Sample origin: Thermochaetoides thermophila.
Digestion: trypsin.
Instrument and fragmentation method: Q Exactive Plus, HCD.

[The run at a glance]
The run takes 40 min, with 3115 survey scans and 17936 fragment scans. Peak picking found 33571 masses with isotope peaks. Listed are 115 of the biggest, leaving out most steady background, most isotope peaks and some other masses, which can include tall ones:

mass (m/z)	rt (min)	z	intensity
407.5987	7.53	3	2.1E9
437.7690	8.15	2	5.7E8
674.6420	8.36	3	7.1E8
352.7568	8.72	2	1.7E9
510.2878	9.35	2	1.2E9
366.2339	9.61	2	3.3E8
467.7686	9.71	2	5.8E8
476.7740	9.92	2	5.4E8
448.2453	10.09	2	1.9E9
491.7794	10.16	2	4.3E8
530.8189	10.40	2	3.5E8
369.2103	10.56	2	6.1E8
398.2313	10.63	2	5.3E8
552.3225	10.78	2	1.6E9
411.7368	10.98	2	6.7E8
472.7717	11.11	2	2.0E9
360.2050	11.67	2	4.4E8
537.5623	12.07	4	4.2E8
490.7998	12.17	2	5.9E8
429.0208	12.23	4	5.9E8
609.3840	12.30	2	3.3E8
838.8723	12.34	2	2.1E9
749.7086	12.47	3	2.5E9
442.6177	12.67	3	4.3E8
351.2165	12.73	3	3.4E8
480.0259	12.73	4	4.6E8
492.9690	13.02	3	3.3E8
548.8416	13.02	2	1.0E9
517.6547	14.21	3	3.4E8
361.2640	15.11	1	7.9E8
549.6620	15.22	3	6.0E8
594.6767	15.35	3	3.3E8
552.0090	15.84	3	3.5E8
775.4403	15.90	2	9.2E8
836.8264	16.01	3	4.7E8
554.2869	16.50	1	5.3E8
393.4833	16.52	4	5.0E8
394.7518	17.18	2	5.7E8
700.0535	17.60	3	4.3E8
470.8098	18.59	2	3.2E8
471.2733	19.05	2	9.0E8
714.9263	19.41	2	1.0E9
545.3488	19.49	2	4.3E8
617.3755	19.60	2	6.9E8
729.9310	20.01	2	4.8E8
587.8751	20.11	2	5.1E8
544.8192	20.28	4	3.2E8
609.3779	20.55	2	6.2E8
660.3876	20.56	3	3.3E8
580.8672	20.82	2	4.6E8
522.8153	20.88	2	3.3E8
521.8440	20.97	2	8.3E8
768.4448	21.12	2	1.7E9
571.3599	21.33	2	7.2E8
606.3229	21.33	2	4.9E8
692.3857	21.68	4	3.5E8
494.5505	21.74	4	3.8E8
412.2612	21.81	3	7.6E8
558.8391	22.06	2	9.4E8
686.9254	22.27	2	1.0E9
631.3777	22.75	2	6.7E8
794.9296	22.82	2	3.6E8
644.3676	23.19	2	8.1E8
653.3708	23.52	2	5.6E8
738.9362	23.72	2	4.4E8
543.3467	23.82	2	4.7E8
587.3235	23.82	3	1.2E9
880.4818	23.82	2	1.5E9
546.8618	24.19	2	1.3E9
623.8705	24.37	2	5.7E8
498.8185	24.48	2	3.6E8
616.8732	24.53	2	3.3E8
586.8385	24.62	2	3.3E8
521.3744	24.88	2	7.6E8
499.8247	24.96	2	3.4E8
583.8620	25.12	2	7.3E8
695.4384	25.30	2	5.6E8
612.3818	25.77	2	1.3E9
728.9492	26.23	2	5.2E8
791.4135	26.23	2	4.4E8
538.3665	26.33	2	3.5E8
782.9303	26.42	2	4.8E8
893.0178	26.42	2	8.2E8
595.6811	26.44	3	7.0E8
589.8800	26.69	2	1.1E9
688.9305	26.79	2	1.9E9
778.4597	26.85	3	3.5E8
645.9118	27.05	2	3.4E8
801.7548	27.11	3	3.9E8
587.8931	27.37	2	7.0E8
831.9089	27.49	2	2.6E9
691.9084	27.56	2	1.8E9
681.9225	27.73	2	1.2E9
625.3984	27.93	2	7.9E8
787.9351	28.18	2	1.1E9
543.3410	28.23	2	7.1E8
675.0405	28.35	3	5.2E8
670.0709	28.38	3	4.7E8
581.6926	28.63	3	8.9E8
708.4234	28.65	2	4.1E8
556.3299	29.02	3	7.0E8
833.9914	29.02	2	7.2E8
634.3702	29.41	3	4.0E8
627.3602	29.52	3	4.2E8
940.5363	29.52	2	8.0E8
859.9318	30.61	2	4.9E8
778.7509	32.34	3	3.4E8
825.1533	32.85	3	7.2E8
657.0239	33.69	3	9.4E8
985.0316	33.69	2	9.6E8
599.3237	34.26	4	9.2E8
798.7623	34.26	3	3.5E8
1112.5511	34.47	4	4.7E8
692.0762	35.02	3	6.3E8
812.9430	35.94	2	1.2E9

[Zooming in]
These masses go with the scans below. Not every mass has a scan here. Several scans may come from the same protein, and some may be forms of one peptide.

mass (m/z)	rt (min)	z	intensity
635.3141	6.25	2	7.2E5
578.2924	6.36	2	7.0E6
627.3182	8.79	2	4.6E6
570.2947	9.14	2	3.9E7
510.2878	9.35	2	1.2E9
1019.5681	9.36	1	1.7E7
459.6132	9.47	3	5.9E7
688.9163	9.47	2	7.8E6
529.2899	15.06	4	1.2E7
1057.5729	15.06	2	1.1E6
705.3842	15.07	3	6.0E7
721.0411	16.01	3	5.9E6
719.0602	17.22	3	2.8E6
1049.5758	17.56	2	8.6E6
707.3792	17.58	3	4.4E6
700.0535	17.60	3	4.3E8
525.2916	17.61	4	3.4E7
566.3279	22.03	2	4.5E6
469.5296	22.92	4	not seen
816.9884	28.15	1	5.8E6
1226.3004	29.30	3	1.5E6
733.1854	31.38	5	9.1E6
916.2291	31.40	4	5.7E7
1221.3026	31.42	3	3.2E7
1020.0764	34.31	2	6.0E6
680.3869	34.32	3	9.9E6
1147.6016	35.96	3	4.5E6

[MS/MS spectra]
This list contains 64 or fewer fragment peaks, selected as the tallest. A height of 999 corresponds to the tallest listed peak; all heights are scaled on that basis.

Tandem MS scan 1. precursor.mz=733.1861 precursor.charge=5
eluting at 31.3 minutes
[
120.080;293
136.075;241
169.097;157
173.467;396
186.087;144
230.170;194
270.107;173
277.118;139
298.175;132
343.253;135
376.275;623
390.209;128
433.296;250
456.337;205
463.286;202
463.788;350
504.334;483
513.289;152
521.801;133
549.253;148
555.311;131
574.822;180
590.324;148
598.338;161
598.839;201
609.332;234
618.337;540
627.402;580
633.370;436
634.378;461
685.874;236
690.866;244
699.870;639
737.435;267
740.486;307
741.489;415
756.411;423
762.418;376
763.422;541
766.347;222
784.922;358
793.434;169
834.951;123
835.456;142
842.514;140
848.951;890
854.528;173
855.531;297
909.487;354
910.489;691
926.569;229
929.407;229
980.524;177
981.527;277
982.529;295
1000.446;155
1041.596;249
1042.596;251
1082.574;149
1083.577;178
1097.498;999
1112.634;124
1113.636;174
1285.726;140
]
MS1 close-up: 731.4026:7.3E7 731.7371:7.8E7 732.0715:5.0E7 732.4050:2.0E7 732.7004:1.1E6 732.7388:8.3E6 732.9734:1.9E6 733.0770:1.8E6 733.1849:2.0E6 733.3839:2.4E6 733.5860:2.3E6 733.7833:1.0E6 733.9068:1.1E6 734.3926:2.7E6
ID: (+229.16)-MK(+229.16)ETAESYLGQPVTSAVITVPAYFNDSQR as its M+1 isotope, fairly confident
Source protein: Heat shock protein 70-like protein (CTHT_0007430, G0RYP6, Chaetomium thermophilum)
Labelled peaks:
- 390.209: y3 +SQR
- 766.347: y6 +FND
- 929.407: y7 +Y
- 1000.446: y8 +A
- 1097.498: y9 +P
- 549.253: y9^2+
- 574.822: b6^2+
- 618.337: b7^2+ +S
- 699.870: b8^2+ +Y
- 756.411: b9^2+ +L
- 784.922: b10^2+ +G
- 848.951: b11^2+ +Q
- 609.332: b7-18^2+
- 690.866: b8-18^2+
- 298.175: PVT internal
- 555.311: PVTSAV internal
- 120.080: imm F
- 136.075: imm Y
- 230.170: whole tag

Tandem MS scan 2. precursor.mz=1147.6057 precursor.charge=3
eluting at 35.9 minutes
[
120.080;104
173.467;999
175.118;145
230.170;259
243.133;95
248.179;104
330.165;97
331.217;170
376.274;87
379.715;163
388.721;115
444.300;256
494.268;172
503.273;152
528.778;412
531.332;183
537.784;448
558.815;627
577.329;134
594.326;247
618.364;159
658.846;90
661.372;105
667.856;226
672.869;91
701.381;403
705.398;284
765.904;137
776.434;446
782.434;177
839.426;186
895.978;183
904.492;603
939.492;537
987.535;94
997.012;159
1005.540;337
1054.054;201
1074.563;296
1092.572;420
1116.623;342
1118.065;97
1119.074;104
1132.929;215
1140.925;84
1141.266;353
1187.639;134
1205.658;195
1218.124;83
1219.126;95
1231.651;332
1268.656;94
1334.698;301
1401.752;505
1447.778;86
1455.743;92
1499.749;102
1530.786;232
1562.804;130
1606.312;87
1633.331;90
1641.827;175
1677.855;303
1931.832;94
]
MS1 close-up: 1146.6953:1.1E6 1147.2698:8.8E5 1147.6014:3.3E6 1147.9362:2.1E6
ID: (+229.16)-TLSSSAQTSIEIDSLFEGIDFYTSITRAR as its M+3 isotope, fairly confident
Source protein: Heat shock protein 70-like protein (CTHT_0007430, G0RYP6, Chaetomium thermophilum)
Labelled peaks:
- 175.118: y1 +R
- 331.217: b1 +(+229.16)-T
- 444.300: b2 +L
- 531.332: b3 +S
- 618.364: b4 +S
- 705.398: b5 +S
- 776.434: b6 +A
- 904.492: b7 +Q
- 1005.540: b8 +T
- 1092.572: b9 +S
- 1205.658: b10 +I
- 1334.698: b11 +E
- 1447.778: b12 +I
- 1562.804: b13 +D
- 987.535: b8-18
- 1074.563: b9-18
- 1187.639: b10-18
- 330.165: SIE internal
- 120.080: imm F
- 230.170: whole tag

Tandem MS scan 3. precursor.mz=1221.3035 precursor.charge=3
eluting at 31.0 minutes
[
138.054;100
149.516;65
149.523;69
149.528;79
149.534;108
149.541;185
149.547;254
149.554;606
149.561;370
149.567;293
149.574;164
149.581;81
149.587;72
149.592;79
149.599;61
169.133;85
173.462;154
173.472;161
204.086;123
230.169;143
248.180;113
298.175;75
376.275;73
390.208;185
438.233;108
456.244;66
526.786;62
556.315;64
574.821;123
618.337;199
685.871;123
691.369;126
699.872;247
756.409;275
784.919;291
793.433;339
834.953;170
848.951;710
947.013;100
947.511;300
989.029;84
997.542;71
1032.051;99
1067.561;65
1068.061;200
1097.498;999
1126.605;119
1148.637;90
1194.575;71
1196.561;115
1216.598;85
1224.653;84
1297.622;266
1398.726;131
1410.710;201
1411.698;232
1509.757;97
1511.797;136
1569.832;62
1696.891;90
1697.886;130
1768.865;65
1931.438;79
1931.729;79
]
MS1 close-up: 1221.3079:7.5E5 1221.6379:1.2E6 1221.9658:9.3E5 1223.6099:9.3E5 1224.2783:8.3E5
ID: (+229.16)-MK(+229.16)ETAESYLGQPVTSAVITVPAYFNDSQR as its M+1 isotope, confident
Source protein: Heat shock protein 70-like protein (CTHT_0007430, G0RYP6, Chaetomium thermophilum)
Labelled peaks:
- 390.208: y3 +SQR
- 1097.498: y9
- 1196.561: y10 +V
- 1297.622: y11 +T
- 1410.710: y12 +I
- 1509.757: y13 +V
- 1768.865: y16 +TSA
- 1148.637: b6
- 574.821: b6^2+
- 618.337: b7^2+ +S
- 1398.726: b8 +Y
- 699.872: b8^2+
- 1511.797: b9 +L
- 756.409: b9^2+
- 784.919: b10^2+ +G
- 1696.891: b11 +Q
- 848.951: b11^2+
- 947.013: b13^2+ +PV
- 997.542: b14^2+ +T
- 989.029: b14-17^2+
- 1032.051: b15-18^2+
- 1067.561: b16-18^2+
- 1068.061: b16-17^2+
- 1224.653: b19-17^2+
- 1569.832: b25-18^2+
- 298.175: PVT internal
- 456.244: PVTSA internal
- 230.169: whole tag
- 947.511: b13^2+ iso1
- 1697.886: b11 iso1

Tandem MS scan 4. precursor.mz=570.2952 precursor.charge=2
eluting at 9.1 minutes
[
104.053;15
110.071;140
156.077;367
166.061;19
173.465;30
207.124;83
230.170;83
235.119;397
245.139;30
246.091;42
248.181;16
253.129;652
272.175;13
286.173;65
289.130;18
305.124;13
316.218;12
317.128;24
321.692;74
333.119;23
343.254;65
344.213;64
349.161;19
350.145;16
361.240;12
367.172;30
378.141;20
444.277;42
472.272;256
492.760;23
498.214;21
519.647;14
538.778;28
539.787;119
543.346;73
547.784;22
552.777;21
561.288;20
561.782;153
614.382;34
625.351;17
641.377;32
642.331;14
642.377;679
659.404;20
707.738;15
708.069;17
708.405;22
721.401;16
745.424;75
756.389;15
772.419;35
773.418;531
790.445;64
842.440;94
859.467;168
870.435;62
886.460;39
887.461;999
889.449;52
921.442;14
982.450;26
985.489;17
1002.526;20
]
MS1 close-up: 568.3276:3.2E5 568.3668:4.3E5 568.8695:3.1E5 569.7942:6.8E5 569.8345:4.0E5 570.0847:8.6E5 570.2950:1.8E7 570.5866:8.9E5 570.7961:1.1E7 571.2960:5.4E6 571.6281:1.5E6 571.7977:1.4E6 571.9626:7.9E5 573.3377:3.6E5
ID: (+229.16)-NQVAMNPH, confident
Source protein: Heat shock protein 70-like protein (CTHT_0007430, G0RYP6, Chaetomium thermophilum)
Labelled peaks:
- 156.077: y1 +H
- 253.129: y2 +P
- 367.172: y3 +N
- 498.214: y4 +M
- 344.213: b1 +(+229.16)-N
- 472.272: b2 +Q
- 642.377: b4 +VA
- 773.418: b5 +M
- 887.461: b6 +N
- 235.119: y2-18
- 349.161: y3-18
- 350.145: y3-17
- 625.351: b4-17
- 756.389: b5-17
- 870.435: b6-17
- 316.218: a1
- 444.277: a2
- 543.346: a3
- 614.382: a4
- 745.424: a5
- 859.467: a6
- 561.288: precursor-18^2+
- 561.782: precursor-17^2+
- 246.091: MN internal
- 317.128: AMN internal
- 104.053: imm M
- 110.071: imm H
- 230.170: whole tag

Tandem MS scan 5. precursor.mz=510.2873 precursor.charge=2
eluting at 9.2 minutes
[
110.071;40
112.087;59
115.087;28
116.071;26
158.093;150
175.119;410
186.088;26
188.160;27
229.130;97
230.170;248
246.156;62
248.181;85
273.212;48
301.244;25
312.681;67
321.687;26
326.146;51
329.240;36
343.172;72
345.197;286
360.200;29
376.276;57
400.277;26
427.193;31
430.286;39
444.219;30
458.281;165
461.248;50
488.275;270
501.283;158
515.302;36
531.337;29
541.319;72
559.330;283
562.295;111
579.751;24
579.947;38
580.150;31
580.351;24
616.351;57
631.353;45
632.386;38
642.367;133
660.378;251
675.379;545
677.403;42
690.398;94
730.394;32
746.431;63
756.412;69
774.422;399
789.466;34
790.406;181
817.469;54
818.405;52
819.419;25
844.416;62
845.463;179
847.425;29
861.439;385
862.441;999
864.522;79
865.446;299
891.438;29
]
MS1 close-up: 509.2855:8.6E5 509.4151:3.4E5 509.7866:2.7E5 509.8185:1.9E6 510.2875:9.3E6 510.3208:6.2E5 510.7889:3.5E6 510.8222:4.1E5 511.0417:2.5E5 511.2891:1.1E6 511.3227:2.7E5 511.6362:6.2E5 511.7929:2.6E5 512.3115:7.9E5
ID: (+229.16)-DLTTNAR, confident
Source protein: Heat shock protein 70-like protein (CTHT_0007430, G0RYP6, Chaetomium thermophilum)
Labelled peaks:
- 175.119: y1 +R
- 246.156: y2 +A
- 360.200: y3 +N
- 461.248: y4 +T
- 562.295: y5 +T
- 675.379: y6 +L
- 345.197: b1 +(+229.16)-D
- 458.281: b2 +L
- 559.330: b3 +T
- 660.378: b4 +T
- 774.422: b5 +N
- 845.463: b6 +A
- 158.093: y1-17
- 229.130: y2-17
- 343.172: y3-17
- 444.219: y4-17
- 541.319: b3-18
- 642.367: b4-18
- 756.412: b5-18
- 430.286: a2
- 531.337: a3
- 632.386: a4
- 746.431: a5
- 501.283: precursor-18^2+
- 186.088: NA internal
- 112.087: imm R-17
- 230.170: whole tag

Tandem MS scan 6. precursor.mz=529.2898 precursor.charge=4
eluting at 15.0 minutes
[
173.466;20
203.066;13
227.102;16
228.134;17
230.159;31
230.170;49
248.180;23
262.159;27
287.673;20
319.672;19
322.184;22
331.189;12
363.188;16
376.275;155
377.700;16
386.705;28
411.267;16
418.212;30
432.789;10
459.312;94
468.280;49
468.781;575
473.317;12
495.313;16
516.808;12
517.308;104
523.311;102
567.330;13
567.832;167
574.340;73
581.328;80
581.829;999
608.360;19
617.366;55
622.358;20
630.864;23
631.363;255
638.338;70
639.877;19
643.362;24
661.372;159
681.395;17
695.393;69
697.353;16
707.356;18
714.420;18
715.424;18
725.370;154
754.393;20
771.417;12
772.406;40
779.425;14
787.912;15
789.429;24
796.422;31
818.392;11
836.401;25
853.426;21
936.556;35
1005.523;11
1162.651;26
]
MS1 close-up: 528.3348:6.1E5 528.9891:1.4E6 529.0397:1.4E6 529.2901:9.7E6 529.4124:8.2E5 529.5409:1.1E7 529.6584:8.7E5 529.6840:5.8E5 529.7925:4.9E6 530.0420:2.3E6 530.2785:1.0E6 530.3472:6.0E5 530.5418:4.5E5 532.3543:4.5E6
ID: (+229.16)-K(+229.16)FSDPEVQSDM(+15.99)K(+229.16), confident
Source protein: Heat shock protein 70-like protein (CTHT_0007430, G0RYP6, Chaetomium thermophilum)
Labelled peaks:
- 376.275: y1 +K(+229.16)
- 523.311: y2 +M(+15.99)
- 262.159: y2^2+
- 638.338: y3 +D
- 319.672: y3^2+
- 725.370: y4 +S
- 363.188: y4^2+
- 853.426: y5 +Q
- 411.267: b3^2+ +(+229.16)-K(+229.16)FS
- 936.556: b4 +D
- 468.781: b4^2+
- 517.308: b5^2+ +P
- 1162.651: b6 +E
- 581.829: b6^2+
- 631.363: b7^2+ +V
- 695.393: b8^2+ +Q
- 796.422: b10^2+ +SD
- 459.312: y2-64
- 230.159: y2-64^2+
- 574.340: y3-64
- 287.673: y3-64^2+
- 661.372: y4-64
- 707.356: y4-18
- 331.189: y4-64^2+
- 789.429: y5-64
- 836.401: y5-17
- 418.212: y5-18^2+
- 622.358: b7-18^2+
- 787.912: b10-17^2+
- 203.066: SD internal
- 227.102: PE internal
- 228.134: VQ internal
- 230.170: whole tag

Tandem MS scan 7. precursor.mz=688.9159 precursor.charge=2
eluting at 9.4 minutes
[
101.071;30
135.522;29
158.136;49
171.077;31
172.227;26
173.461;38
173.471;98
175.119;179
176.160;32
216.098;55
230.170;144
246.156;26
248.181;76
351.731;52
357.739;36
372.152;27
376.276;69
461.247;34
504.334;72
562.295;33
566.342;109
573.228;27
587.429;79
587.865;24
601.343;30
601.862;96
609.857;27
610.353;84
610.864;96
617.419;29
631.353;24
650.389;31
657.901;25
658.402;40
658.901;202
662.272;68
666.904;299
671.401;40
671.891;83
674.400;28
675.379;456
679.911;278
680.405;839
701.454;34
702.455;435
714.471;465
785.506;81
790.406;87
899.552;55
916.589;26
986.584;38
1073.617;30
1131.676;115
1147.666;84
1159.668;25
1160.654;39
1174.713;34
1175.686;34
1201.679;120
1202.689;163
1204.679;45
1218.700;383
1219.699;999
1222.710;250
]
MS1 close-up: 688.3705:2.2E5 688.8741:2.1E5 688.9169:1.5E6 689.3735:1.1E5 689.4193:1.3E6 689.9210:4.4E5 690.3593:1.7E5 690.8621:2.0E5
Compared with scan 5, the neutral mass is about 357.26 Da heavier. Recurring here: scan 5's y1, y2, y4, y5 and y6. Moved by the same mass: scan 5's b1 to 702.455 (b2 here), b3 to 916.589 (b4 here), b5 to 1131.676 (b6 here).
ID: (+229.16)-K(+229.16)DLTTNAR, confident
Source protein: Heat shock protein 70-like protein (CTHT_0007430, G0RYP6, Chaetomium thermophilum)
Labelled peaks:
- 175.119: y1 +R
- 246.156: y2 +A
- 461.247: y4 +TN
- 562.295: y5 +T
- 675.379: y6 +L
- 790.406: y7 +D
- 587.429: b1 +(+229.16)-K(+229.16)
- 702.455: b2 +D
- 916.589: b4 +LT
- 1131.676: b6 +TN
- 566.342: b6^2+
- 601.862: b7^2+ +A
- 679.911: precursor-18^2+
- 680.405: precursor-17^2+
- 230.170: whole tag

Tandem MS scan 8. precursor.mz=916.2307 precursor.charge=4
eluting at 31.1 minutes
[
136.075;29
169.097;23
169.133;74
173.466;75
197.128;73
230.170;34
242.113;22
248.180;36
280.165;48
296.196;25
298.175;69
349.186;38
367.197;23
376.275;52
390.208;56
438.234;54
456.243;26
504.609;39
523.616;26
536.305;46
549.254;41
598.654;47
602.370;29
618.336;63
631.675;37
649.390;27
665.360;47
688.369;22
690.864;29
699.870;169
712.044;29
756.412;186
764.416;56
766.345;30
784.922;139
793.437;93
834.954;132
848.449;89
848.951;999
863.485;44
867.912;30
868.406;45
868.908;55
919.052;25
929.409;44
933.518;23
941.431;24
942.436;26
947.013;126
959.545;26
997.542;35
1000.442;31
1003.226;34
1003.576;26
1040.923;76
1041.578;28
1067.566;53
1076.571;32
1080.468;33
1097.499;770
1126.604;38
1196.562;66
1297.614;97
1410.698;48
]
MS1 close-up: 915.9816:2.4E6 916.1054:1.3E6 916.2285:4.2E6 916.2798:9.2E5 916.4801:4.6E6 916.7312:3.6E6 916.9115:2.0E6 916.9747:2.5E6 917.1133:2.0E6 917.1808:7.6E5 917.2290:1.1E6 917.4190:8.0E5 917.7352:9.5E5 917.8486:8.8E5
ID: (+229.16)-MK(+229.16)ETAESYLGQPVTSAVITVPAYFNDSQR as its M+1 isotope, confident
Source protein: Heat shock protein 70-like protein (CTHT_0007430, G0RYP6, Chaetomium thermophilum)
Labelled peaks:
- 390.208: y3 +SQR
- 766.345: y6 +FND
- 929.409: y7 +Y
- 1000.442: y8 +A
- 1097.499: y9 +P
- 549.254: y9^2+
- 1196.562: y10 +V
- 1297.614: y11 +T
- 1410.698: y12 +I
- 618.336: b7^2+
- 699.870: b8^2+ +Y
- 756.412: b9^2+ +L
- 784.922: b10^2+ +G
- 848.951: b11^2+ +Q
- 947.013: b13^2+ +PV
- 997.542: b14^2+ +T
- 1076.571: b16^2+ +SA
- 1080.468: y9-17
- 690.864: b8-18^2+
- 1067.566: b16-18^2+
- 169.097: PA internal
- 169.133: PV-28 internal
- 197.128: PV internal
- 280.165: PVT-18 internal
- 298.175: PVT internal
- 456.243: PVTSA internal
- 136.075: imm Y
- 230.170: whole tag

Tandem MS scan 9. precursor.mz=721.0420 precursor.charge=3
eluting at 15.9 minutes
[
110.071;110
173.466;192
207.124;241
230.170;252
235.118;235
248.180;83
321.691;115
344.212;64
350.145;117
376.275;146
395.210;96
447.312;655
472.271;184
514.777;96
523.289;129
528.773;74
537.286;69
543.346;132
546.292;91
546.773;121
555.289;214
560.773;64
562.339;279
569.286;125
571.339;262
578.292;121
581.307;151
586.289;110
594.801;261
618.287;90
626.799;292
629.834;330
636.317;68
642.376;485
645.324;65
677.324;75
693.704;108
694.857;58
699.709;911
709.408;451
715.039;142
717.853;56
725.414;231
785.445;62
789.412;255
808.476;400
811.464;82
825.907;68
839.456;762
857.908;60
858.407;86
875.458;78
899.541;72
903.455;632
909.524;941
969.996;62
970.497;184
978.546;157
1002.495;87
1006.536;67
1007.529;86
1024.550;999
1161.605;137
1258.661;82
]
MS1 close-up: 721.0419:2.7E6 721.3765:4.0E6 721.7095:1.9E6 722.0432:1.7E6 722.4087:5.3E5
Relative to scan 4, this peptide measures about 1021.53 Da heavier. The peaks in common include scan 4's b1, b2 and b4.
ID: (+229.16)-NQVAM(+15.99)NPHN(+0.98)TVFDAK(+229.16), confident
Source protein: Heat shock protein 70-like protein (CTHT_0007430, G0RYP6, Chaetomium thermophilum)
Labelled peaks:
- 376.275: y1 +K(+229.16)
- 447.312: y2 +A
- 562.339: y3 +D
- 709.408: y4 +F
- 808.476: y5 +V
- 909.524: y6 +T
- 1024.550: y7 +N(+0.98)
- 1161.605: y8 +H
- 581.307: y8^2+
- 1258.661: y9 +P
- 629.834: y9^2+
- 344.212: b1 +(+229.16)-N
- 472.271: b2 +Q
- 571.339: b3 +V
- 642.376: b4 +A
- 789.412: b5 +M(+15.99)
- 903.455: b6 +N
- 569.286: b8^2+ +PH
- 626.799: b9^2+ +N(+0.98)
- 677.324: b10^2+ +T
- 857.908: b13^2+ +VFD
- 1006.536: y7-18
- 1007.529: y7-17
- 725.414: b5-64
- 839.456: b6-64
- 560.773: b8-17^2+
- 618.287: b9-17^2+
- 717.853: b11-18^2+
- 543.346: a3
- 875.458: a6
- 699.709: precursor-64^3+
- 715.039: precursor-18^3+
- 207.124: PH-28 internal
- 235.118: PH internal
- 350.145: PHN(+0.98) internal
- 110.071: imm H
- 230.170: whole tag
- 858.407: b13^2+ iso1

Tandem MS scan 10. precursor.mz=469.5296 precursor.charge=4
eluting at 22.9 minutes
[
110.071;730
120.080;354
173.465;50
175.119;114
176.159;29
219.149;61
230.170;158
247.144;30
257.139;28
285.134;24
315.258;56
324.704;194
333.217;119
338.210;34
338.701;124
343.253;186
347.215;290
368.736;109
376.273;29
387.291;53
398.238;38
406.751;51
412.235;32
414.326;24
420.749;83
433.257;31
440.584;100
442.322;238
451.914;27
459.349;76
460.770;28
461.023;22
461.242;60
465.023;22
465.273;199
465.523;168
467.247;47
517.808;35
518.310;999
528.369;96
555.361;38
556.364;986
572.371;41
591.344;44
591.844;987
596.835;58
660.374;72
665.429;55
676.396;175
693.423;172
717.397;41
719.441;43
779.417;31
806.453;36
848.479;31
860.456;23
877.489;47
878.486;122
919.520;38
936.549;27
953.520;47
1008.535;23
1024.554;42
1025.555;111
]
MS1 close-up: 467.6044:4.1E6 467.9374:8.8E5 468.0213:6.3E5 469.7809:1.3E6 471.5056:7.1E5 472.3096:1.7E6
ID: (+229.16)-LVNHFVAE(+57.02)FK(+229.16)R, doubtful
Source protein: Heat shock protein 70-like protein (CTHT_0007430, G0RYP6, Chaetomium thermophilum), if the peptide is right
Labelled peaks:
- 175.119: y1 +R
- 433.257: y4^2+ +E(+57.02)FK(+229.16)
- 936.549: y5 +A
- 518.310: y6^2+ +V
- 591.844: y7^2+ +F
- 660.374: y8^2+ +H
- 440.584: y8^3+
- 717.397: y9^2+ +N
- 343.253: b1 +(+229.16)-L
- 442.322: b2 +V
- 556.364: b3 +N
- 693.423: b4 +H
- 347.215: b4^2+
- 420.749: b5^2+ +F
- 848.479: y4-17
- 919.520: y5-17
- 676.396: b4-17
- 338.210: b4-18^2+
- 338.701: b4-17^2+
- 412.235: b5-17^2+
- 315.258: a1
- 414.326: a2
- 528.369: a3
- 665.429: a4
- 465.023: precursor-18^4+
- 465.273: precursor-17^4+
- 219.149: FV-28 internal
- 247.144: FV internal
- 257.139: HF-28 internal
- 285.134: HF internal
- 110.071: imm H
- 120.080: imm F
- 230.170: whole tag
- 465.523: precursor-17^4+ iso1

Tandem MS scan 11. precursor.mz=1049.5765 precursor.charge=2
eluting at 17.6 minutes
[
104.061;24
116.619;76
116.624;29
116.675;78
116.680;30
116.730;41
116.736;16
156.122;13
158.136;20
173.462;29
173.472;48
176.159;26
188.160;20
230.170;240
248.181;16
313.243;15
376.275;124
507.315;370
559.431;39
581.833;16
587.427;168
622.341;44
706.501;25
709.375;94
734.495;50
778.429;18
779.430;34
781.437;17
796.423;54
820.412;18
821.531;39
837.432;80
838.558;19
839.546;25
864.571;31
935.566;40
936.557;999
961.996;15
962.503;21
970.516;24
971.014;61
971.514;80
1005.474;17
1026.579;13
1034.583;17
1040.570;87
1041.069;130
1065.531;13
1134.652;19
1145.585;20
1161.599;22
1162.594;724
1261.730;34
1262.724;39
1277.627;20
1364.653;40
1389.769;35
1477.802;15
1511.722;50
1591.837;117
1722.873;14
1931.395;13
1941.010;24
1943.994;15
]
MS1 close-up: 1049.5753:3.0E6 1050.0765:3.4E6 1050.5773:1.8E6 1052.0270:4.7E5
Compared with scan 6, this peptide measures about 15.99 Da lighter. Shared peaks include scan 6's b4, b6^2+, b10^2+ and y1. Moved by the same mass: scan 6's y2 to 507.315, y3 to 622.341, y4 to 709.375, y5 to 837.432.
ID: (+229.16)-K(+229.16)FSDPEVQSDMK(+229.16), confident
Source protein: Heat shock protein 70-like protein (CTHT_0007430, G0RYP6, Chaetomium thermophilum)
Labelled peaks:
- 376.275: y1 +K(+229.16)
- 507.315: y2 +M
- 622.341: y3 +D
- 709.375: y4 +S
- 837.432: y5 +Q
- 1162.594: y8 +PEV
- 1277.627: y9 +D
- 1364.653: y10 +S
- 1511.722: y11 +F
- 587.427: b1 +(+229.16)-K(+229.16)
- 734.495: b2 +F
- 821.531: b3 +S
- 936.557: b4 +D
- 581.833: b6^2+ +PE
- 1389.769: b8 +VQ
- 1591.837: b10 +SD
- 796.423: b10^2+
- 1722.873: b11 +M
- 820.412: y5-17
- 559.431: a1
- 706.501: a2
- 1040.570: precursor-18^2+
- 1041.069: precursor-17^2+
- 230.170: whole tag

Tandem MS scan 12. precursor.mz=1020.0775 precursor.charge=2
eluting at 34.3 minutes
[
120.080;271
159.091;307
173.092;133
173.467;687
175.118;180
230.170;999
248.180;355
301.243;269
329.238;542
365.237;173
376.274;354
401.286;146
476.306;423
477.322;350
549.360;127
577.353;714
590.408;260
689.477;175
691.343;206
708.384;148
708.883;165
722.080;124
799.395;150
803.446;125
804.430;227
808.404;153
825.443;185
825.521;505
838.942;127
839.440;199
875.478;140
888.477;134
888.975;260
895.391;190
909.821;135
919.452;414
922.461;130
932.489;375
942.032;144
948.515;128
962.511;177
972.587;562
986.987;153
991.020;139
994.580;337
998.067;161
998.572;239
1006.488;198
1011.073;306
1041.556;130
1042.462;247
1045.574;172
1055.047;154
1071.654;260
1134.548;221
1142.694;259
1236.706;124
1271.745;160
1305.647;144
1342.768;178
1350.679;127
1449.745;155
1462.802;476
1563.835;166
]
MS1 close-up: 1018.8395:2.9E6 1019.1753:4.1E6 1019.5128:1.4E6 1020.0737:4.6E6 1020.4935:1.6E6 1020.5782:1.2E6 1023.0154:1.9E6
ID: (+229.16)-VFTPEEISSMVLTK(+229.16), confident
Source protein: Heat shock protein 70-like protein (CTHT_0007430, G0RYP6, Chaetomium thermophilum)
Labelled peaks:
- 376.274: y1 +K(+229.16)
- 477.322: y2 +T
- 590.408: y3 +L
- 689.477: y4 +V
- 994.580: y7 +SSM
- 1236.706: y9 +EI
- 1462.802: y11 +PE
- 1563.835: y12 +T
- 329.238: b1 +(+229.16)-V
- 476.306: b2 +F
- 577.353: b3 +T
- 803.446: b5 +PE
- 932.489: b6 +E
- 1045.574: b7 +I
- 1350.679: b10 +SSM
- 1449.745: b11 +V
- 301.243: a1
- 549.360: a3
- 1011.073: precursor-18^2+
- 120.080: imm F
- 230.170: whole tag

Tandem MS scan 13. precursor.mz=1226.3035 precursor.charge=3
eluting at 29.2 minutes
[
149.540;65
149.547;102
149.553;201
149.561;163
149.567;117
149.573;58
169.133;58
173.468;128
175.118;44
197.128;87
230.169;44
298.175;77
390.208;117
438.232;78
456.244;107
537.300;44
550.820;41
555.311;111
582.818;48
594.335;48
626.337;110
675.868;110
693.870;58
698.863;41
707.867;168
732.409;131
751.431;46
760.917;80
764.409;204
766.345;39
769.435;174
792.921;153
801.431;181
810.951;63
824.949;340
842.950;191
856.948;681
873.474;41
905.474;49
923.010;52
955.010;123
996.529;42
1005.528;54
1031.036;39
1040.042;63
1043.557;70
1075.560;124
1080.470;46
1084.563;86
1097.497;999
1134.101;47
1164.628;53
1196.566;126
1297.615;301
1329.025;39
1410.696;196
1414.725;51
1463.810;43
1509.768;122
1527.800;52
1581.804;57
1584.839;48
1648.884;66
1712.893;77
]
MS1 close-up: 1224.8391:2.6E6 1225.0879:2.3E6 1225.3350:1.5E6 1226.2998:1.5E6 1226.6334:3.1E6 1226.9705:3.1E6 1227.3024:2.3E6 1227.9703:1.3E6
ID: (+229.16)-M(+15.99)K(+229.16)ETAESYLGQPVTSAVITVPAYFNDSQR, confident
Source protein: Heat shock protein 70-like protein (CTHT_0007430, G0RYP6, Chaetomium thermophilum)
Labelled peaks:
- 175.118: y1 +R
- 390.208: y3 +SQ
- 766.345: y6 +FND
- 1097.497: y9 +PAY
- 1196.566: y10 +V
- 1297.615: y11 +T
- 1410.696: y12 +I
- 1509.768: y13 +V
- 1164.628: b6
- 582.818: b6^2+
- 626.337: b7^2+ +S
- 1414.725: b8 +Y
- 707.867: b8^2+
- 1527.800: b9 +L
- 764.409: b9^2+
- 1584.839: b10 +G
- 792.921: b10^2+
- 1712.893: b11 +Q
- 856.948: b11^2+
- 905.474: b12^2+ +P
- 955.010: b13^2+ +V
- 1005.528: b14^2+ +T
- 1084.563: b16^2+ +SA
- 1134.101: b17^2+ +V
- 1080.470: y9-17
- 698.863: b8-18^2+
- 1463.810: b9-64
- 1648.884: b11-64
- 996.529: b14-18^2+
- 1040.042: b15-18^2+
- 169.133: PV-28 internal
- 197.128: PV internal
- 298.175: PVT internal
- 456.244: PVTSA internal
- 555.311: PVTSAV internal
- 230.169: whole tag

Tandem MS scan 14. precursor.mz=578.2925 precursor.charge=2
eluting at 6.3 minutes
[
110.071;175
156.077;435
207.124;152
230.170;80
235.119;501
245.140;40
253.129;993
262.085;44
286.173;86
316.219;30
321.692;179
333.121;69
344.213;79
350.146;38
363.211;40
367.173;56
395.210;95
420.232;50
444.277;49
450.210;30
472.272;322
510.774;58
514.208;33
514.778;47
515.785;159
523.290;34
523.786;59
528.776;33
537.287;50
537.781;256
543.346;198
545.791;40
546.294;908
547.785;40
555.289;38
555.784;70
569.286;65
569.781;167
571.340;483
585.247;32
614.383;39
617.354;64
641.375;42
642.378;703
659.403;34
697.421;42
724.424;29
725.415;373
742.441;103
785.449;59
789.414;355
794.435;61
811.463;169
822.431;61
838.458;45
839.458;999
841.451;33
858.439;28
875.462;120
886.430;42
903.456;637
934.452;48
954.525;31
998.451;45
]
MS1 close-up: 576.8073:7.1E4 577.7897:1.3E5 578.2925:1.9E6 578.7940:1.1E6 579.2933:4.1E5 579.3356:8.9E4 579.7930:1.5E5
Relative to scan 4, the neutral mass is about 15.99 Da heavier. The peaks in common include scan 4's b1, b2, b4, y1, y2 and y3. Shifted by that mass: that scan's b5 to 789.414, b6 to 903.456, y4 to 514.208.
ID: (+229.16)-NQVAM(+15.99)NPH, confident
Source protein: Heat shock protein 70-like protein (CTHT_0007430, G0RYP6, Chaetomium thermophilum)
Labelled peaks:
- 156.077: y1 +H
- 253.129: y2 +P
- 367.173: y3 +N
- 514.208: y4 +M(+15.99)
- 585.247: y5 +A
- 344.213: b1 +(+229.16)-N
- 472.272: b2 +Q
- 571.340: b3 +V
- 642.378: b4 +A
- 789.414: b5 +M(+15.99)
- 903.456: b6 +N
- 235.119: y2-18
- 350.146: y3-17
- 450.210: y4-64
- 725.415: b5-64
- 839.458: b6-64
- 886.430: b6-17
- 316.219: a1
- 444.277: a2
- 543.346: a3
- 614.383: a4
- 875.462: a6
- 546.294: precursor-64^2+
- 569.286: precursor-18^2+
- 569.781: precursor-17^2+
- 262.085: M(+15.99)N internal
- 333.121: AM(+15.99)N internal
- 110.071: imm H
- 230.170: whole tag

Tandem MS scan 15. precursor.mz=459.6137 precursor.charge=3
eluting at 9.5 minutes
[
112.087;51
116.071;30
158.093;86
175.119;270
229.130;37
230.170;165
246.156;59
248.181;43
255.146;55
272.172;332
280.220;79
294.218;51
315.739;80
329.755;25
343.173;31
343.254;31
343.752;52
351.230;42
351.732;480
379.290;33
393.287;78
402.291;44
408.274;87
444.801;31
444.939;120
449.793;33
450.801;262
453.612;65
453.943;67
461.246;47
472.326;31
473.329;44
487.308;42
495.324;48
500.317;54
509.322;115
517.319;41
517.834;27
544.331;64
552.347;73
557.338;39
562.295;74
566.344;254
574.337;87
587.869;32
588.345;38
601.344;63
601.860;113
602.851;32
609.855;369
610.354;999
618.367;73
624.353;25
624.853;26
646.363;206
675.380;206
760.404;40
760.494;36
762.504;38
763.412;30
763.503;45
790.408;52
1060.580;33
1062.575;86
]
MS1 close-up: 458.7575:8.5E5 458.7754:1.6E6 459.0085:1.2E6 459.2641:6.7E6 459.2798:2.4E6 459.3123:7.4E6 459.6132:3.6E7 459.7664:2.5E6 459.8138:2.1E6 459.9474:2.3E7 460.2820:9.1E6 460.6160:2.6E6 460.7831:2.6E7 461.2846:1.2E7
Same neutral mass as scan 7, in a different charge state and at about the same time. The peaks in common include scan 7's b6^2+, b7^2+, y1, y2, y4, y5, y6 and y7.
ID: (+229.16)-K(+229.16)DLTTNAR, confident
Source protein: Heat shock protein 70-like protein (CTHT_0007430, G0RYP6, Chaetomium thermophilum)
Labelled peaks:
- 175.119: y1 +R
- 246.156: y2 +A
- 461.246: y4 +TN
- 562.295: y5 +T
- 675.380: y6 +L
- 790.408: y7 +D
- 294.218: b1^2+ +(+229.16)-K(+229.16)
- 351.732: b2^2+ +D
- 408.274: b3^2+ +L
- 509.322: b5^2+ +TT
- 566.344: b6^2+ +N
- 601.860: b7^2+ +A
- 158.093: y1-17
- 229.130: y2-17
- 343.173: y3-17
- 449.793: b4-18^2+
- 500.317: b5-18^2+
- 557.338: b6-18^2+
- 453.612: precursor-18^3+
- 453.943: precursor-17^3+
- 112.087: imm R-17
- 230.170: whole tag

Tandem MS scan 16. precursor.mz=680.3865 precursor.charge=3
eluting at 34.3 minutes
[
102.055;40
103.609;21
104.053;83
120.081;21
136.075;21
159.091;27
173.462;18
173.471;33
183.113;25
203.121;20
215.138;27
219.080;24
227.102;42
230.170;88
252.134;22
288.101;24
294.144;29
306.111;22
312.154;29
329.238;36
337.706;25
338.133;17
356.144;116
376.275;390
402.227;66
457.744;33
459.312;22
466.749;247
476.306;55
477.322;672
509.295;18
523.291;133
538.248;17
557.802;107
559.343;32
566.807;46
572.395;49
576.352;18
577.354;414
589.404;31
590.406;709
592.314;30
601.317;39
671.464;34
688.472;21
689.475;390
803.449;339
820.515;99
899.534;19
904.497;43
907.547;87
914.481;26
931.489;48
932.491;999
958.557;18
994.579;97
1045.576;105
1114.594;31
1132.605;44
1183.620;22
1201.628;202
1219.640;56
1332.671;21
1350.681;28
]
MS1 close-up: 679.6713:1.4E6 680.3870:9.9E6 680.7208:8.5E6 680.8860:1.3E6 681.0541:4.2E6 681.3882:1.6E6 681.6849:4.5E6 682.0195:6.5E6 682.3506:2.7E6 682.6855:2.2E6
The same neutral mass as scan 12, in a different charge state and at about the same time. The peaks in common include that scan's b6, b7, b10, y1, y2, y3, y4 and y7.
ID: (+229.16)-VFTPEEISSMVLTK(+229.16), confident
Source protein: Heat shock protein 70-like protein (CTHT_0007430, G0RYP6, Chaetomium thermophilum)
Labelled peaks:
- 376.275: y1 +K(+229.16)
- 477.322: y2 +T
- 590.406: y3 +L
- 689.475: y4 +V
- 820.515: y5 +M
- 907.547: y6 +S
- 994.579: y7 +S
- 329.238: b1 +(+229.16)-V
- 476.306: b2 +F
- 577.354: b3 +T
- 803.449: b5 +PE
- 932.491: b6 +E
- 1045.576: b7 +I
- 1132.605: b8 +S
- 1219.640: b9 +S
- 1350.681: b10 +M
- 459.312: y2-18
- 572.395: y3-18
- 671.464: y4-18
- 559.343: b3-18
- 914.481: b6-18
- 1114.594: b8-18
- 1201.628: b9-18
- 1332.671: b10-18
- 904.497: a6
- 215.138: LT internal
- 219.080: SM internal
- 227.102: PE internal
- 288.101: SSM-18 internal
- 306.111: SSM internal
- 338.133: PEE-18 internal
- 356.144: PEE internal
- 102.055: imm E
- 104.053: imm M
- 120.081: imm F
- 230.170: whole tag

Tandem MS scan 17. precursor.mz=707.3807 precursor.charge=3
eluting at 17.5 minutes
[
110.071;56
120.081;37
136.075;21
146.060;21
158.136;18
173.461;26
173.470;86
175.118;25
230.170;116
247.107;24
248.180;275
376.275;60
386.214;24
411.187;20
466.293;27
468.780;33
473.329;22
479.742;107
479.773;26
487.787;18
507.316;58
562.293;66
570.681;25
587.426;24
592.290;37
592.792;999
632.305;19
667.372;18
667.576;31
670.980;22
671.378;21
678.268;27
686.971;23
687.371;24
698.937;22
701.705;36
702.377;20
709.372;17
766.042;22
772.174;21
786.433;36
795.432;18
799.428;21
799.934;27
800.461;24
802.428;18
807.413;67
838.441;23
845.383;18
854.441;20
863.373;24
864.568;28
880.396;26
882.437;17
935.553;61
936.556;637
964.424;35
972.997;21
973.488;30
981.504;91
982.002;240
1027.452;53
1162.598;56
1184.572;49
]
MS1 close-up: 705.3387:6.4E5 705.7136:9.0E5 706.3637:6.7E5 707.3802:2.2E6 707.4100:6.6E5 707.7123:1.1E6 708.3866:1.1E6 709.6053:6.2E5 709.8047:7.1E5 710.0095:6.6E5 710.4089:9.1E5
ID: (+229.16)-K(+229.16)FSDPEVQSDMK(+229.16) + a sodium ion in place of a proton (+21.982 Da) (site open), tentative
Source protein: Heat shock protein 70-like protein (CTHT_0007430, G0RYP6, Chaetomium thermophilum), if the peptide is right
Labelled peaks:
- 376.275: y1 +K(+229.16)
- 507.316: y2 +M
- 709.372: y4 +SD
- 1184.572: y8
- 592.792: y8^2+
- 587.426: b1 +(+229.16)-K(+229.16)
- 936.556: b4 +FSD
- 468.780: b4^2+
- 807.413: b10^2+
- 701.705: precursor-17^3+
- 678.268: PE(+21.98)VQSD internal
- 120.081: imm F
- 230.170: whole tag

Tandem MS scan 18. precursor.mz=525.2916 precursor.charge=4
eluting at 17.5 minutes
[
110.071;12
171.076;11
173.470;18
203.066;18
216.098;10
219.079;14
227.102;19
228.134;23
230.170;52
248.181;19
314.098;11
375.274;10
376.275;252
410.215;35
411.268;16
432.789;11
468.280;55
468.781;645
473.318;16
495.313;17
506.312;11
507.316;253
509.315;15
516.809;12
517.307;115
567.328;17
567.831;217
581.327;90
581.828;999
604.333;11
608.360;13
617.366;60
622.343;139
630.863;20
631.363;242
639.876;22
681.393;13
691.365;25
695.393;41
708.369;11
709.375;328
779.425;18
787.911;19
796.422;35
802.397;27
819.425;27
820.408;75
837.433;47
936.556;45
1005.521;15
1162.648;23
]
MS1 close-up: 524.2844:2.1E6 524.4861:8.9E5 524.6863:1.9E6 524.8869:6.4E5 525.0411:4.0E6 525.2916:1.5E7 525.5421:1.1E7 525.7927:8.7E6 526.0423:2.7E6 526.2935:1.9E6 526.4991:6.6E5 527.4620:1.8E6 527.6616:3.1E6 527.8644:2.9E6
Same neutral mass as scan 11, at another charge and at about the same time. The peaks in common include that scan's b4, b6^2+, b10^2+, y1, y2, y3, y4 and y5.
ID: (+229.16)-K(+229.16)FSDPEVQSDMK(+229.16), confident
Source protein: Heat shock protein 70-like protein (CTHT_0007430, G0RYP6, Chaetomium thermophilum)
Labelled peaks:
- 376.275: y1 +K(+229.16)
- 507.316: y2 +M
- 622.343: y3 +D
- 709.375: y4 +S
- 837.433: y5 +Q
- 411.268: b3^2+ +(+229.16)-K(+229.16)FS
- 936.556: b4 +D
- 468.781: b4^2+
- 517.307: b5^2+ +P
- 1162.648: b6 +E
- 581.828: b6^2+
- 631.363: b7^2+ +V
- 695.393: b8^2+ +Q
- 796.422: b10^2+ +SD
- 604.333: y3-18
- 691.365: y4-18
- 819.425: y5-18
- 820.408: y5-17
- 410.215: y5-18^2+
- 787.911: b10-17^2+
- 203.066: SD internal
- 216.098: QS internal
- 227.102: PE internal
- 228.134: VQ internal
- 230.170: whole tag

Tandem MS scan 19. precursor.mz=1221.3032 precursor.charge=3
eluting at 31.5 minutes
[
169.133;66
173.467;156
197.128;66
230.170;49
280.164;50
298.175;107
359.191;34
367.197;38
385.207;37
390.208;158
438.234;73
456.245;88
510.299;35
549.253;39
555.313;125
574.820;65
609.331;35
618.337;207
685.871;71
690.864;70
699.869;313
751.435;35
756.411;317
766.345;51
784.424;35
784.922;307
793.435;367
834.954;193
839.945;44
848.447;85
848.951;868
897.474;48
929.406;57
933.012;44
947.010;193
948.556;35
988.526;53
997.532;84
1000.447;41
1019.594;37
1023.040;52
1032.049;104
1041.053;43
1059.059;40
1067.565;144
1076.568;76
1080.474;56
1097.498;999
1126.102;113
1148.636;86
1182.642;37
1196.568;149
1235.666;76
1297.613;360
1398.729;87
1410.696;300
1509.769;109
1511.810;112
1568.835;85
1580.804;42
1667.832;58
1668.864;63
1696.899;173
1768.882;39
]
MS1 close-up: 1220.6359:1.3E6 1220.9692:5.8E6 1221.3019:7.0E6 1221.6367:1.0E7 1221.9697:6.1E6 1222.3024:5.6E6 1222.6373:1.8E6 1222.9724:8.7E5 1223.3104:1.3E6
ID: (+229.16)-MK(+229.16)ETAESYLGQPVTSAVITVPAYFNDSQR as its M+1 isotope, confident
Source protein: Heat shock protein 70-like protein (CTHT_0007430, G0RYP6, Chaetomium thermophilum)
Labelled peaks:
- 390.208: y3 +SQR
- 766.345: y6 +FND
- 929.406: y7 +Y
- 1000.447: y8 +A
- 1097.498: y9 +P
- 549.253: y9^2+
- 1196.568: y10 +V
- 1297.613: y11 +T
- 1410.696: y12 +I
- 1509.769: y13 +V
- 1580.804: y14 +A
- 1667.832: y15 +S
- 1768.882: y16 +T
- 948.556: b4
- 1019.594: b5 +A
- 510.299: b5^2+
- 1148.636: b6 +E
- 574.820: b6^2+
- 1235.666: b7 +S
- 618.337: b7^2+
- 1398.729: b8 +Y
- 699.869: b8^2+
- 1511.810: b9 +L
- 756.411: b9^2+
- 1568.835: b10 +G
- 784.922: b10^2+
- 1696.899: b11 +Q
- 848.951: b11^2+
- 897.474: b12^2+ +P
- 947.010: b13^2+ +V
- 997.532: b14^2+ +T
- 1041.053: b15^2+ +S
- 1076.568: b16^2+ +A
- 1126.102: b17^2+ +V
- 1182.642: b18^2+ +I
- 1080.474: y9-17
- 609.331: b7-18^2+
- 690.864: b8-18^2+
- 839.945: b11-18^2+
- 988.526: b14-18^2+
- 1032.049: b15-18^2+
- 1067.565: b16-18^2+
- 169.133: PV-28 internal
- 197.128: PV internal
- 280.164: PVT-18 internal
- 298.175: PVT internal
- 359.191: VTSA internal
- 385.207: PVTS internal
- 456.245: PVTSA internal
- 555.313: PVTSAV internal
- 230.170: whole tag

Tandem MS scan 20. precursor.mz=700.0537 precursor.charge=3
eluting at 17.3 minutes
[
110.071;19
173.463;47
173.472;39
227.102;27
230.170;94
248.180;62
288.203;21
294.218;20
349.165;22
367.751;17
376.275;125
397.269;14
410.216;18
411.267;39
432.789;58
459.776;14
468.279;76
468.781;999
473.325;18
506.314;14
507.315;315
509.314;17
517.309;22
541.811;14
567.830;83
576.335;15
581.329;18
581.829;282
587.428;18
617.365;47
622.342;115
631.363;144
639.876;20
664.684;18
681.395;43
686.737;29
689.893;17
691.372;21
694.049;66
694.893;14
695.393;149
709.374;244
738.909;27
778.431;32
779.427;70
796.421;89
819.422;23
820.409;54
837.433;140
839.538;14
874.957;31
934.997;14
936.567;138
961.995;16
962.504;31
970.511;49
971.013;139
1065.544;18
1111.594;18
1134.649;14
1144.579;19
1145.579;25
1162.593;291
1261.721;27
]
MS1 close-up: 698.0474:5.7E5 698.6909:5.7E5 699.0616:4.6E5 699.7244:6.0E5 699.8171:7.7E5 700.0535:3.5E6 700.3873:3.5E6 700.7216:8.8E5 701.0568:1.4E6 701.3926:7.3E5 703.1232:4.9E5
The same neutral mass as scan 11, at another charge and at about the same time. The peaks in common include that scan's b6^2+, b10^2+, y1, y2, y3, y4, y5 and y8.
ID: (+229.16)-K(+229.16)FSDPEVQSDMK(+229.16), confident
Source protein: Heat shock protein 70-like protein (CTHT_0007430, G0RYP6, Chaetomium thermophilum)
Labelled peaks:
- 376.275: y1 +K(+229.16)
- 507.315: y2 +M
- 622.342: y3 +D
- 709.374: y4 +S
- 837.433: y5 +Q
- 1065.544: y7 +EV
- 1162.593: y8 +P
- 587.428: b1 +(+229.16)-K(+229.16)
- 294.218: b1^2+
- 367.751: b2^2+ +F
- 411.267: b3^2+ +S
- 468.781: b4^2+ +D
- 517.309: b5^2+ +P
- 581.829: b6^2+ +E
- 1261.721: b7 +V
- 631.363: b7^2+
- 695.393: b8^2+ +Q
- 738.909: b9^2+ +S
- 796.421: b10^2+ +D
- 819.422: y5-18
- 820.409: y5-17
- 410.216: y5-18^2+
- 1144.579: y8-18
- 1145.579: y8-17
- 459.776: b4-18^2+
- 694.049: precursor-18^3+
- 227.102: PE internal
- 230.170: whole tag

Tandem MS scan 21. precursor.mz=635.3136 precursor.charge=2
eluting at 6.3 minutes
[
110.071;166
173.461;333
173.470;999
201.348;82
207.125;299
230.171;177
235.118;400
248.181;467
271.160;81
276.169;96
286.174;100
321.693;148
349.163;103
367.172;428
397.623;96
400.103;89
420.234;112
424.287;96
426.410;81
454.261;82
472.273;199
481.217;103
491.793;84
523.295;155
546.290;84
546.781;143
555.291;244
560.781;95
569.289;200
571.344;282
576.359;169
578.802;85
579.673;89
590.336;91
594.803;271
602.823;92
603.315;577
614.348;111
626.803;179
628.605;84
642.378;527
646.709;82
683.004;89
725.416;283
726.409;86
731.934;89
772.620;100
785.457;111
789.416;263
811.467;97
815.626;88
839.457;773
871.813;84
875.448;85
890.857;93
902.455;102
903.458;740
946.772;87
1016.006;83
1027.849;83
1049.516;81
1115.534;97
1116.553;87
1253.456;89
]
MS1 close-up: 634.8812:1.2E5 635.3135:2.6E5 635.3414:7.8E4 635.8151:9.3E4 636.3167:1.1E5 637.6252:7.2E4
Against scan 14, this peptide measures about 114.04 Da heavier. Shared peaks include that scan's b2, b3, b4, b5 and b6. Shifted by that mass: scan 14's y2 to 367.172 (y3 here), y3 to 481.217 (y4 here).
ID: (+229.16)-NQVAM(+15.99)NPHN, confident
Source protein: Heat shock protein 70-like protein (CTHT_0007430, G0RYP6, Chaetomium thermophilum)
Labelled peaks:
- 367.172: y3 +PHN
- 481.217: y4 +N
- 472.273: b2 +(+229.16)-NQ
- 571.344: b3 +V
- 642.378: b4 +A
- 789.416: b5 +M(+15.99)
- 903.458: b6 +N
- 569.289: b8^2+ +PH
- 349.163: y3-18
- 454.261: b2-18
- 725.416: b5-64
- 839.457: b6-64
- 560.781: b8-17^2+
- 603.315: precursor-64^2+
- 626.803: precursor-17^2+
- 110.071: imm H
- 230.171: whole tag

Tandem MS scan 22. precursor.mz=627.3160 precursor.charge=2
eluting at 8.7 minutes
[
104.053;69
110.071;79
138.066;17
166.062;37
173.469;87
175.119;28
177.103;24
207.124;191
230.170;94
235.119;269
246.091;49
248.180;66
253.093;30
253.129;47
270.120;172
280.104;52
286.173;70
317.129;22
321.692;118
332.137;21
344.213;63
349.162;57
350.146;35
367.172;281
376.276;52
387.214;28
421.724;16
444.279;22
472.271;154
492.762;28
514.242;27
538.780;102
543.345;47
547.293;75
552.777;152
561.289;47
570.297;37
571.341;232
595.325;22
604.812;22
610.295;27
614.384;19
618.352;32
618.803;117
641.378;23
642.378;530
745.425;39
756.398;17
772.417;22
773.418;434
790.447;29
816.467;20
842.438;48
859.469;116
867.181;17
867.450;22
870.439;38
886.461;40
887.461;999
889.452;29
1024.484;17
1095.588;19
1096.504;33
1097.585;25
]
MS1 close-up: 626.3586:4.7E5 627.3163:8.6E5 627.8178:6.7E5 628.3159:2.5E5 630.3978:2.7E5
Against scan 21, the neutral mass is about 16.00 Da lighter. The peaks in common include scan 21's b2, b3, b4 and y3. Shifted by that mass, divided by the ion's charge: scan 21's b5 to 773.418, b6 to 887.461, b8^2+ to 561.289.
ID: (+229.16)-NQVAMNPHN, confident
Source protein: Heat shock protein 70-like protein (CTHT_0007430, G0RYP6, Chaetomium thermophilum)
Labelled peaks:
- 270.120: y2 +HN
- 367.172: y3 +P
- 344.213: b1 +(+229.16)-N
- 472.271: b2 +Q
- 571.341: b3 +V
- 642.378: b4 +A
- 773.418: b5 +M
- 887.461: b6 +N
- 561.289: b8^2+ +PH
- 253.093: y2-17
- 349.162: y3-18
- 350.146: y3-17
- 756.398: b5-17
- 870.439: b6-17
- 552.777: b8-17^2+
- 444.279: a2
- 543.345: a3
- 614.384: a4
- 745.425: a5
- 859.469: a6
- 618.803: precursor-17^2+
- 207.124: PH-28 internal
- 235.119: PH internal
- 246.091: MN internal
- 317.129: AMN internal
- 104.053: imm M
- 110.071: imm H
- 230.170: whole tag

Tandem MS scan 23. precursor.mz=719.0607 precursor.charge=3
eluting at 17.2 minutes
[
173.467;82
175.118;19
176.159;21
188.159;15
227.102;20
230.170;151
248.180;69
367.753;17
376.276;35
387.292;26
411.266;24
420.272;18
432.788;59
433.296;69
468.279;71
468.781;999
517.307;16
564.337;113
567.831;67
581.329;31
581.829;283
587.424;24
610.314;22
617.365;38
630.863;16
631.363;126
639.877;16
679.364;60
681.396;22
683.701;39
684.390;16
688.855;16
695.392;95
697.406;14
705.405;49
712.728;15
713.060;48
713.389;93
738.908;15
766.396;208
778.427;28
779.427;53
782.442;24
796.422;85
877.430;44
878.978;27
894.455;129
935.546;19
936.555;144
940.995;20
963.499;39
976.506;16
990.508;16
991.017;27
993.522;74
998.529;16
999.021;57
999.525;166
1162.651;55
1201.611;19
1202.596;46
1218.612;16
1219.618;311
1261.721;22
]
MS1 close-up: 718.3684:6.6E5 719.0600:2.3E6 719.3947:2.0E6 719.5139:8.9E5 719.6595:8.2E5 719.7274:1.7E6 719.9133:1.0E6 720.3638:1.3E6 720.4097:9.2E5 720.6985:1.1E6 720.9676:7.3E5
Compared with scan 20, the neutral mass is about 57.02 Da heavier. The peaks in common include that scan's b5^2+, b6^2+, b7, b7^2+, b8^2+, b9^2+, b10^2+ and y1. Moved by the same mass: scan 20's y2 to 564.337, y3 to 679.364, y4 to 766.396, y5 to 894.455, y8 to 1219.618.
ID: (+229.16)-K(+229.16)FSDPEVQSDM(+57.02)K(+229.16), fairly confident
Source protein: Heat shock protein 70-like protein (CTHT_0007430, G0RYP6, Chaetomium thermophilum)
Labelled peaks:
- 376.276: y1 +K(+229.16)
- 564.337: y2 +M(+57.02)
- 679.364: y3 +D
- 766.396: y4 +S
- 894.455: y5 +Q
- 993.522: y6 +V
- 1219.618: y8 +PE
- 610.314: y8^2+
- 587.424: b1 +(+229.16)-K(+229.16)
- 367.753: b2^2+ +F
- 411.266: b3^2+ +S
- 936.555: b4 +D
- 468.781: b4^2+
- 517.307: b5^2+ +P
- 1162.651: b6 +E
- 581.829: b6^2+
- 1261.721: b7 +V
- 631.363: b7^2+
- 695.392: b8^2+ +Q
- 738.908: b9^2+ +S
- 796.422: b10^2+ +D
- 877.430: y5-17
- 1201.611: y8-18
- 1202.596: y8-17
- 713.060: precursor-18^3+
- 713.389: precursor-17^3+
- 227.102: PE internal
- 230.170: whole tag

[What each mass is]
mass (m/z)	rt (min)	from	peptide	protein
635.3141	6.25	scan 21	(+229.16)-NQVAM(+15.99)NPHN	Heat shock protein 70-like protein (G0RYP6)
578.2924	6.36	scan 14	(+229.16)-NQVAM(+15.99)NPH	Heat shock protein 70-like protein (G0RYP6)
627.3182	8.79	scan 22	(+229.16)-NQVAMNPHN	Heat shock protein 70-like protein (G0RYP6)
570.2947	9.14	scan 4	(+229.16)-NQVAMNPH	Heat shock protein 70-like protein (G0RYP6)
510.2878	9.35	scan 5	(+229.16)-DLTTNAR	Heat shock protein 70-like protein (G0RYP6)
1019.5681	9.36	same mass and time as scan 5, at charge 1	(+229.16)-DLTTNAR	Heat shock protein 70-like protein (G0RYP6)
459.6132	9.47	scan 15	(+229.16)-K(+229.16)DLTTNAR	Heat shock protein 70-like protein (G0RYP6)
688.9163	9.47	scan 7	(+229.16)-K(+229.16)DLTTNAR	Heat shock protein 70-like protein (G0RYP6)
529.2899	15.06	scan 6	(+229.16)-K(+229.16)FSDPEVQSDM(+15.99)K(+229.16)	Heat shock protein 70-like protein (G0RYP6)
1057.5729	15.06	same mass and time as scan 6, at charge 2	(+229.16)-K(+229.16)FSDPEVQSDM(+15.99)K(+229.16)	Heat shock protein 70-like protein (G0RYP6)
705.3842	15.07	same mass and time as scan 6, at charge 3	(+229.16)-K(+229.16)FSDPEVQSDM(+15.99)K(+229.16)	Heat shock protein 70-like protein (G0RYP6)
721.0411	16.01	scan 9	(+229.16)-NQVAM(+15.99)NPHN(+0.98)TVFDAK(+229.16)	Heat shock protein 70-like protein (G0RYP6)
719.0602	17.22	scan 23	(+229.16)-K(+229.16)FSDPEVQSDM(+57.02)K(+229.16)	Heat shock protein 70-like protein (G0RYP6)
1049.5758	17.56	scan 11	(+229.16)-K(+229.16)FSDPEVQSDMK(+229.16)	Heat shock protein 70-like protein (G0RYP6)
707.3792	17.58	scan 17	(+229.16)-K(+229.16)FSDPEVQSDMK(+229.16) and a sodium ion in place of a proton (+21.982 Da), position not fixed by the fragments (only a guess)	Heat shock protein 70-like protein (G0RYP6), if the peptide is right
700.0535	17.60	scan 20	(+229.16)-K(+229.16)FSDPEVQSDMK(+229.16)	Heat shock protein 70-like protein (G0RYP6)
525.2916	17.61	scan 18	(+229.16)-K(+229.16)FSDPEVQSDMK(+229.16)	Heat shock protein 70-like protein (G0RYP6)
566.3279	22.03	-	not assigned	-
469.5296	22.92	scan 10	(+229.16)-LVNHFVAE(+57.02)FK(+229.16)R (only a guess)	Heat shock protein 70-like protein (G0RYP6), if the peptide is right
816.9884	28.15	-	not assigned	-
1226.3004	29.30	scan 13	(+229.16)-M(+15.99)K(+229.16)ETAESYLGQPVTSAVITVPAYFNDSQR	Heat shock protein 70-like protein (G0RYP6)
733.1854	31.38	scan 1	(+229.16)-MK(+229.16)ETAESYLGQPVTSAVITVPAYFNDSQR as its M+1 isotope	Heat shock protein 70-like protein (G0RYP6)
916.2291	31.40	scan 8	(+229.16)-MK(+229.16)ETAESYLGQPVTSAVITVPAYFNDSQR as its M+1 isotope	Heat shock protein 70-like protein (G0RYP6)
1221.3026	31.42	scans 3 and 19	(+229.16)-MK(+229.16)ETAESYLGQPVTSAVITVPAYFNDSQR as its M+1 isotope	Heat shock protein 70-like protein (G0RYP6)
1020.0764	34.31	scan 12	(+229.16)-VFTPEEISSMVLTK(+229.16)	Heat shock protein 70-like protein (G0RYP6)
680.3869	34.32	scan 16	(+229.16)-VFTPEEISSMVLTK(+229.16)	Heat shock protein 70-like protein (G0RYP6)
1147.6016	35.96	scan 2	(+229.16)-TLSSSAQTSIEIDSLFEGIDFYTSITRAR as its M+3 isotope	Heat shock protein 70-like protein (G0RYP6)

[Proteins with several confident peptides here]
- Scans 1, 2, 3, 4, 5, 6, 7, 8, 9, 11, 12, 13, 14, 15, 16, 18, 19, 20, 21, 22 and 23: 9 peptides of Heat shock protein 70-like protein (CTHT_0007430, G0RYP6, Chaetomium thermophilum). These scans cover residues 55-69, 75-86, 111-153, 249-256 and 271-299 of its 649 residues. Scans 10 and 17 may belong here too.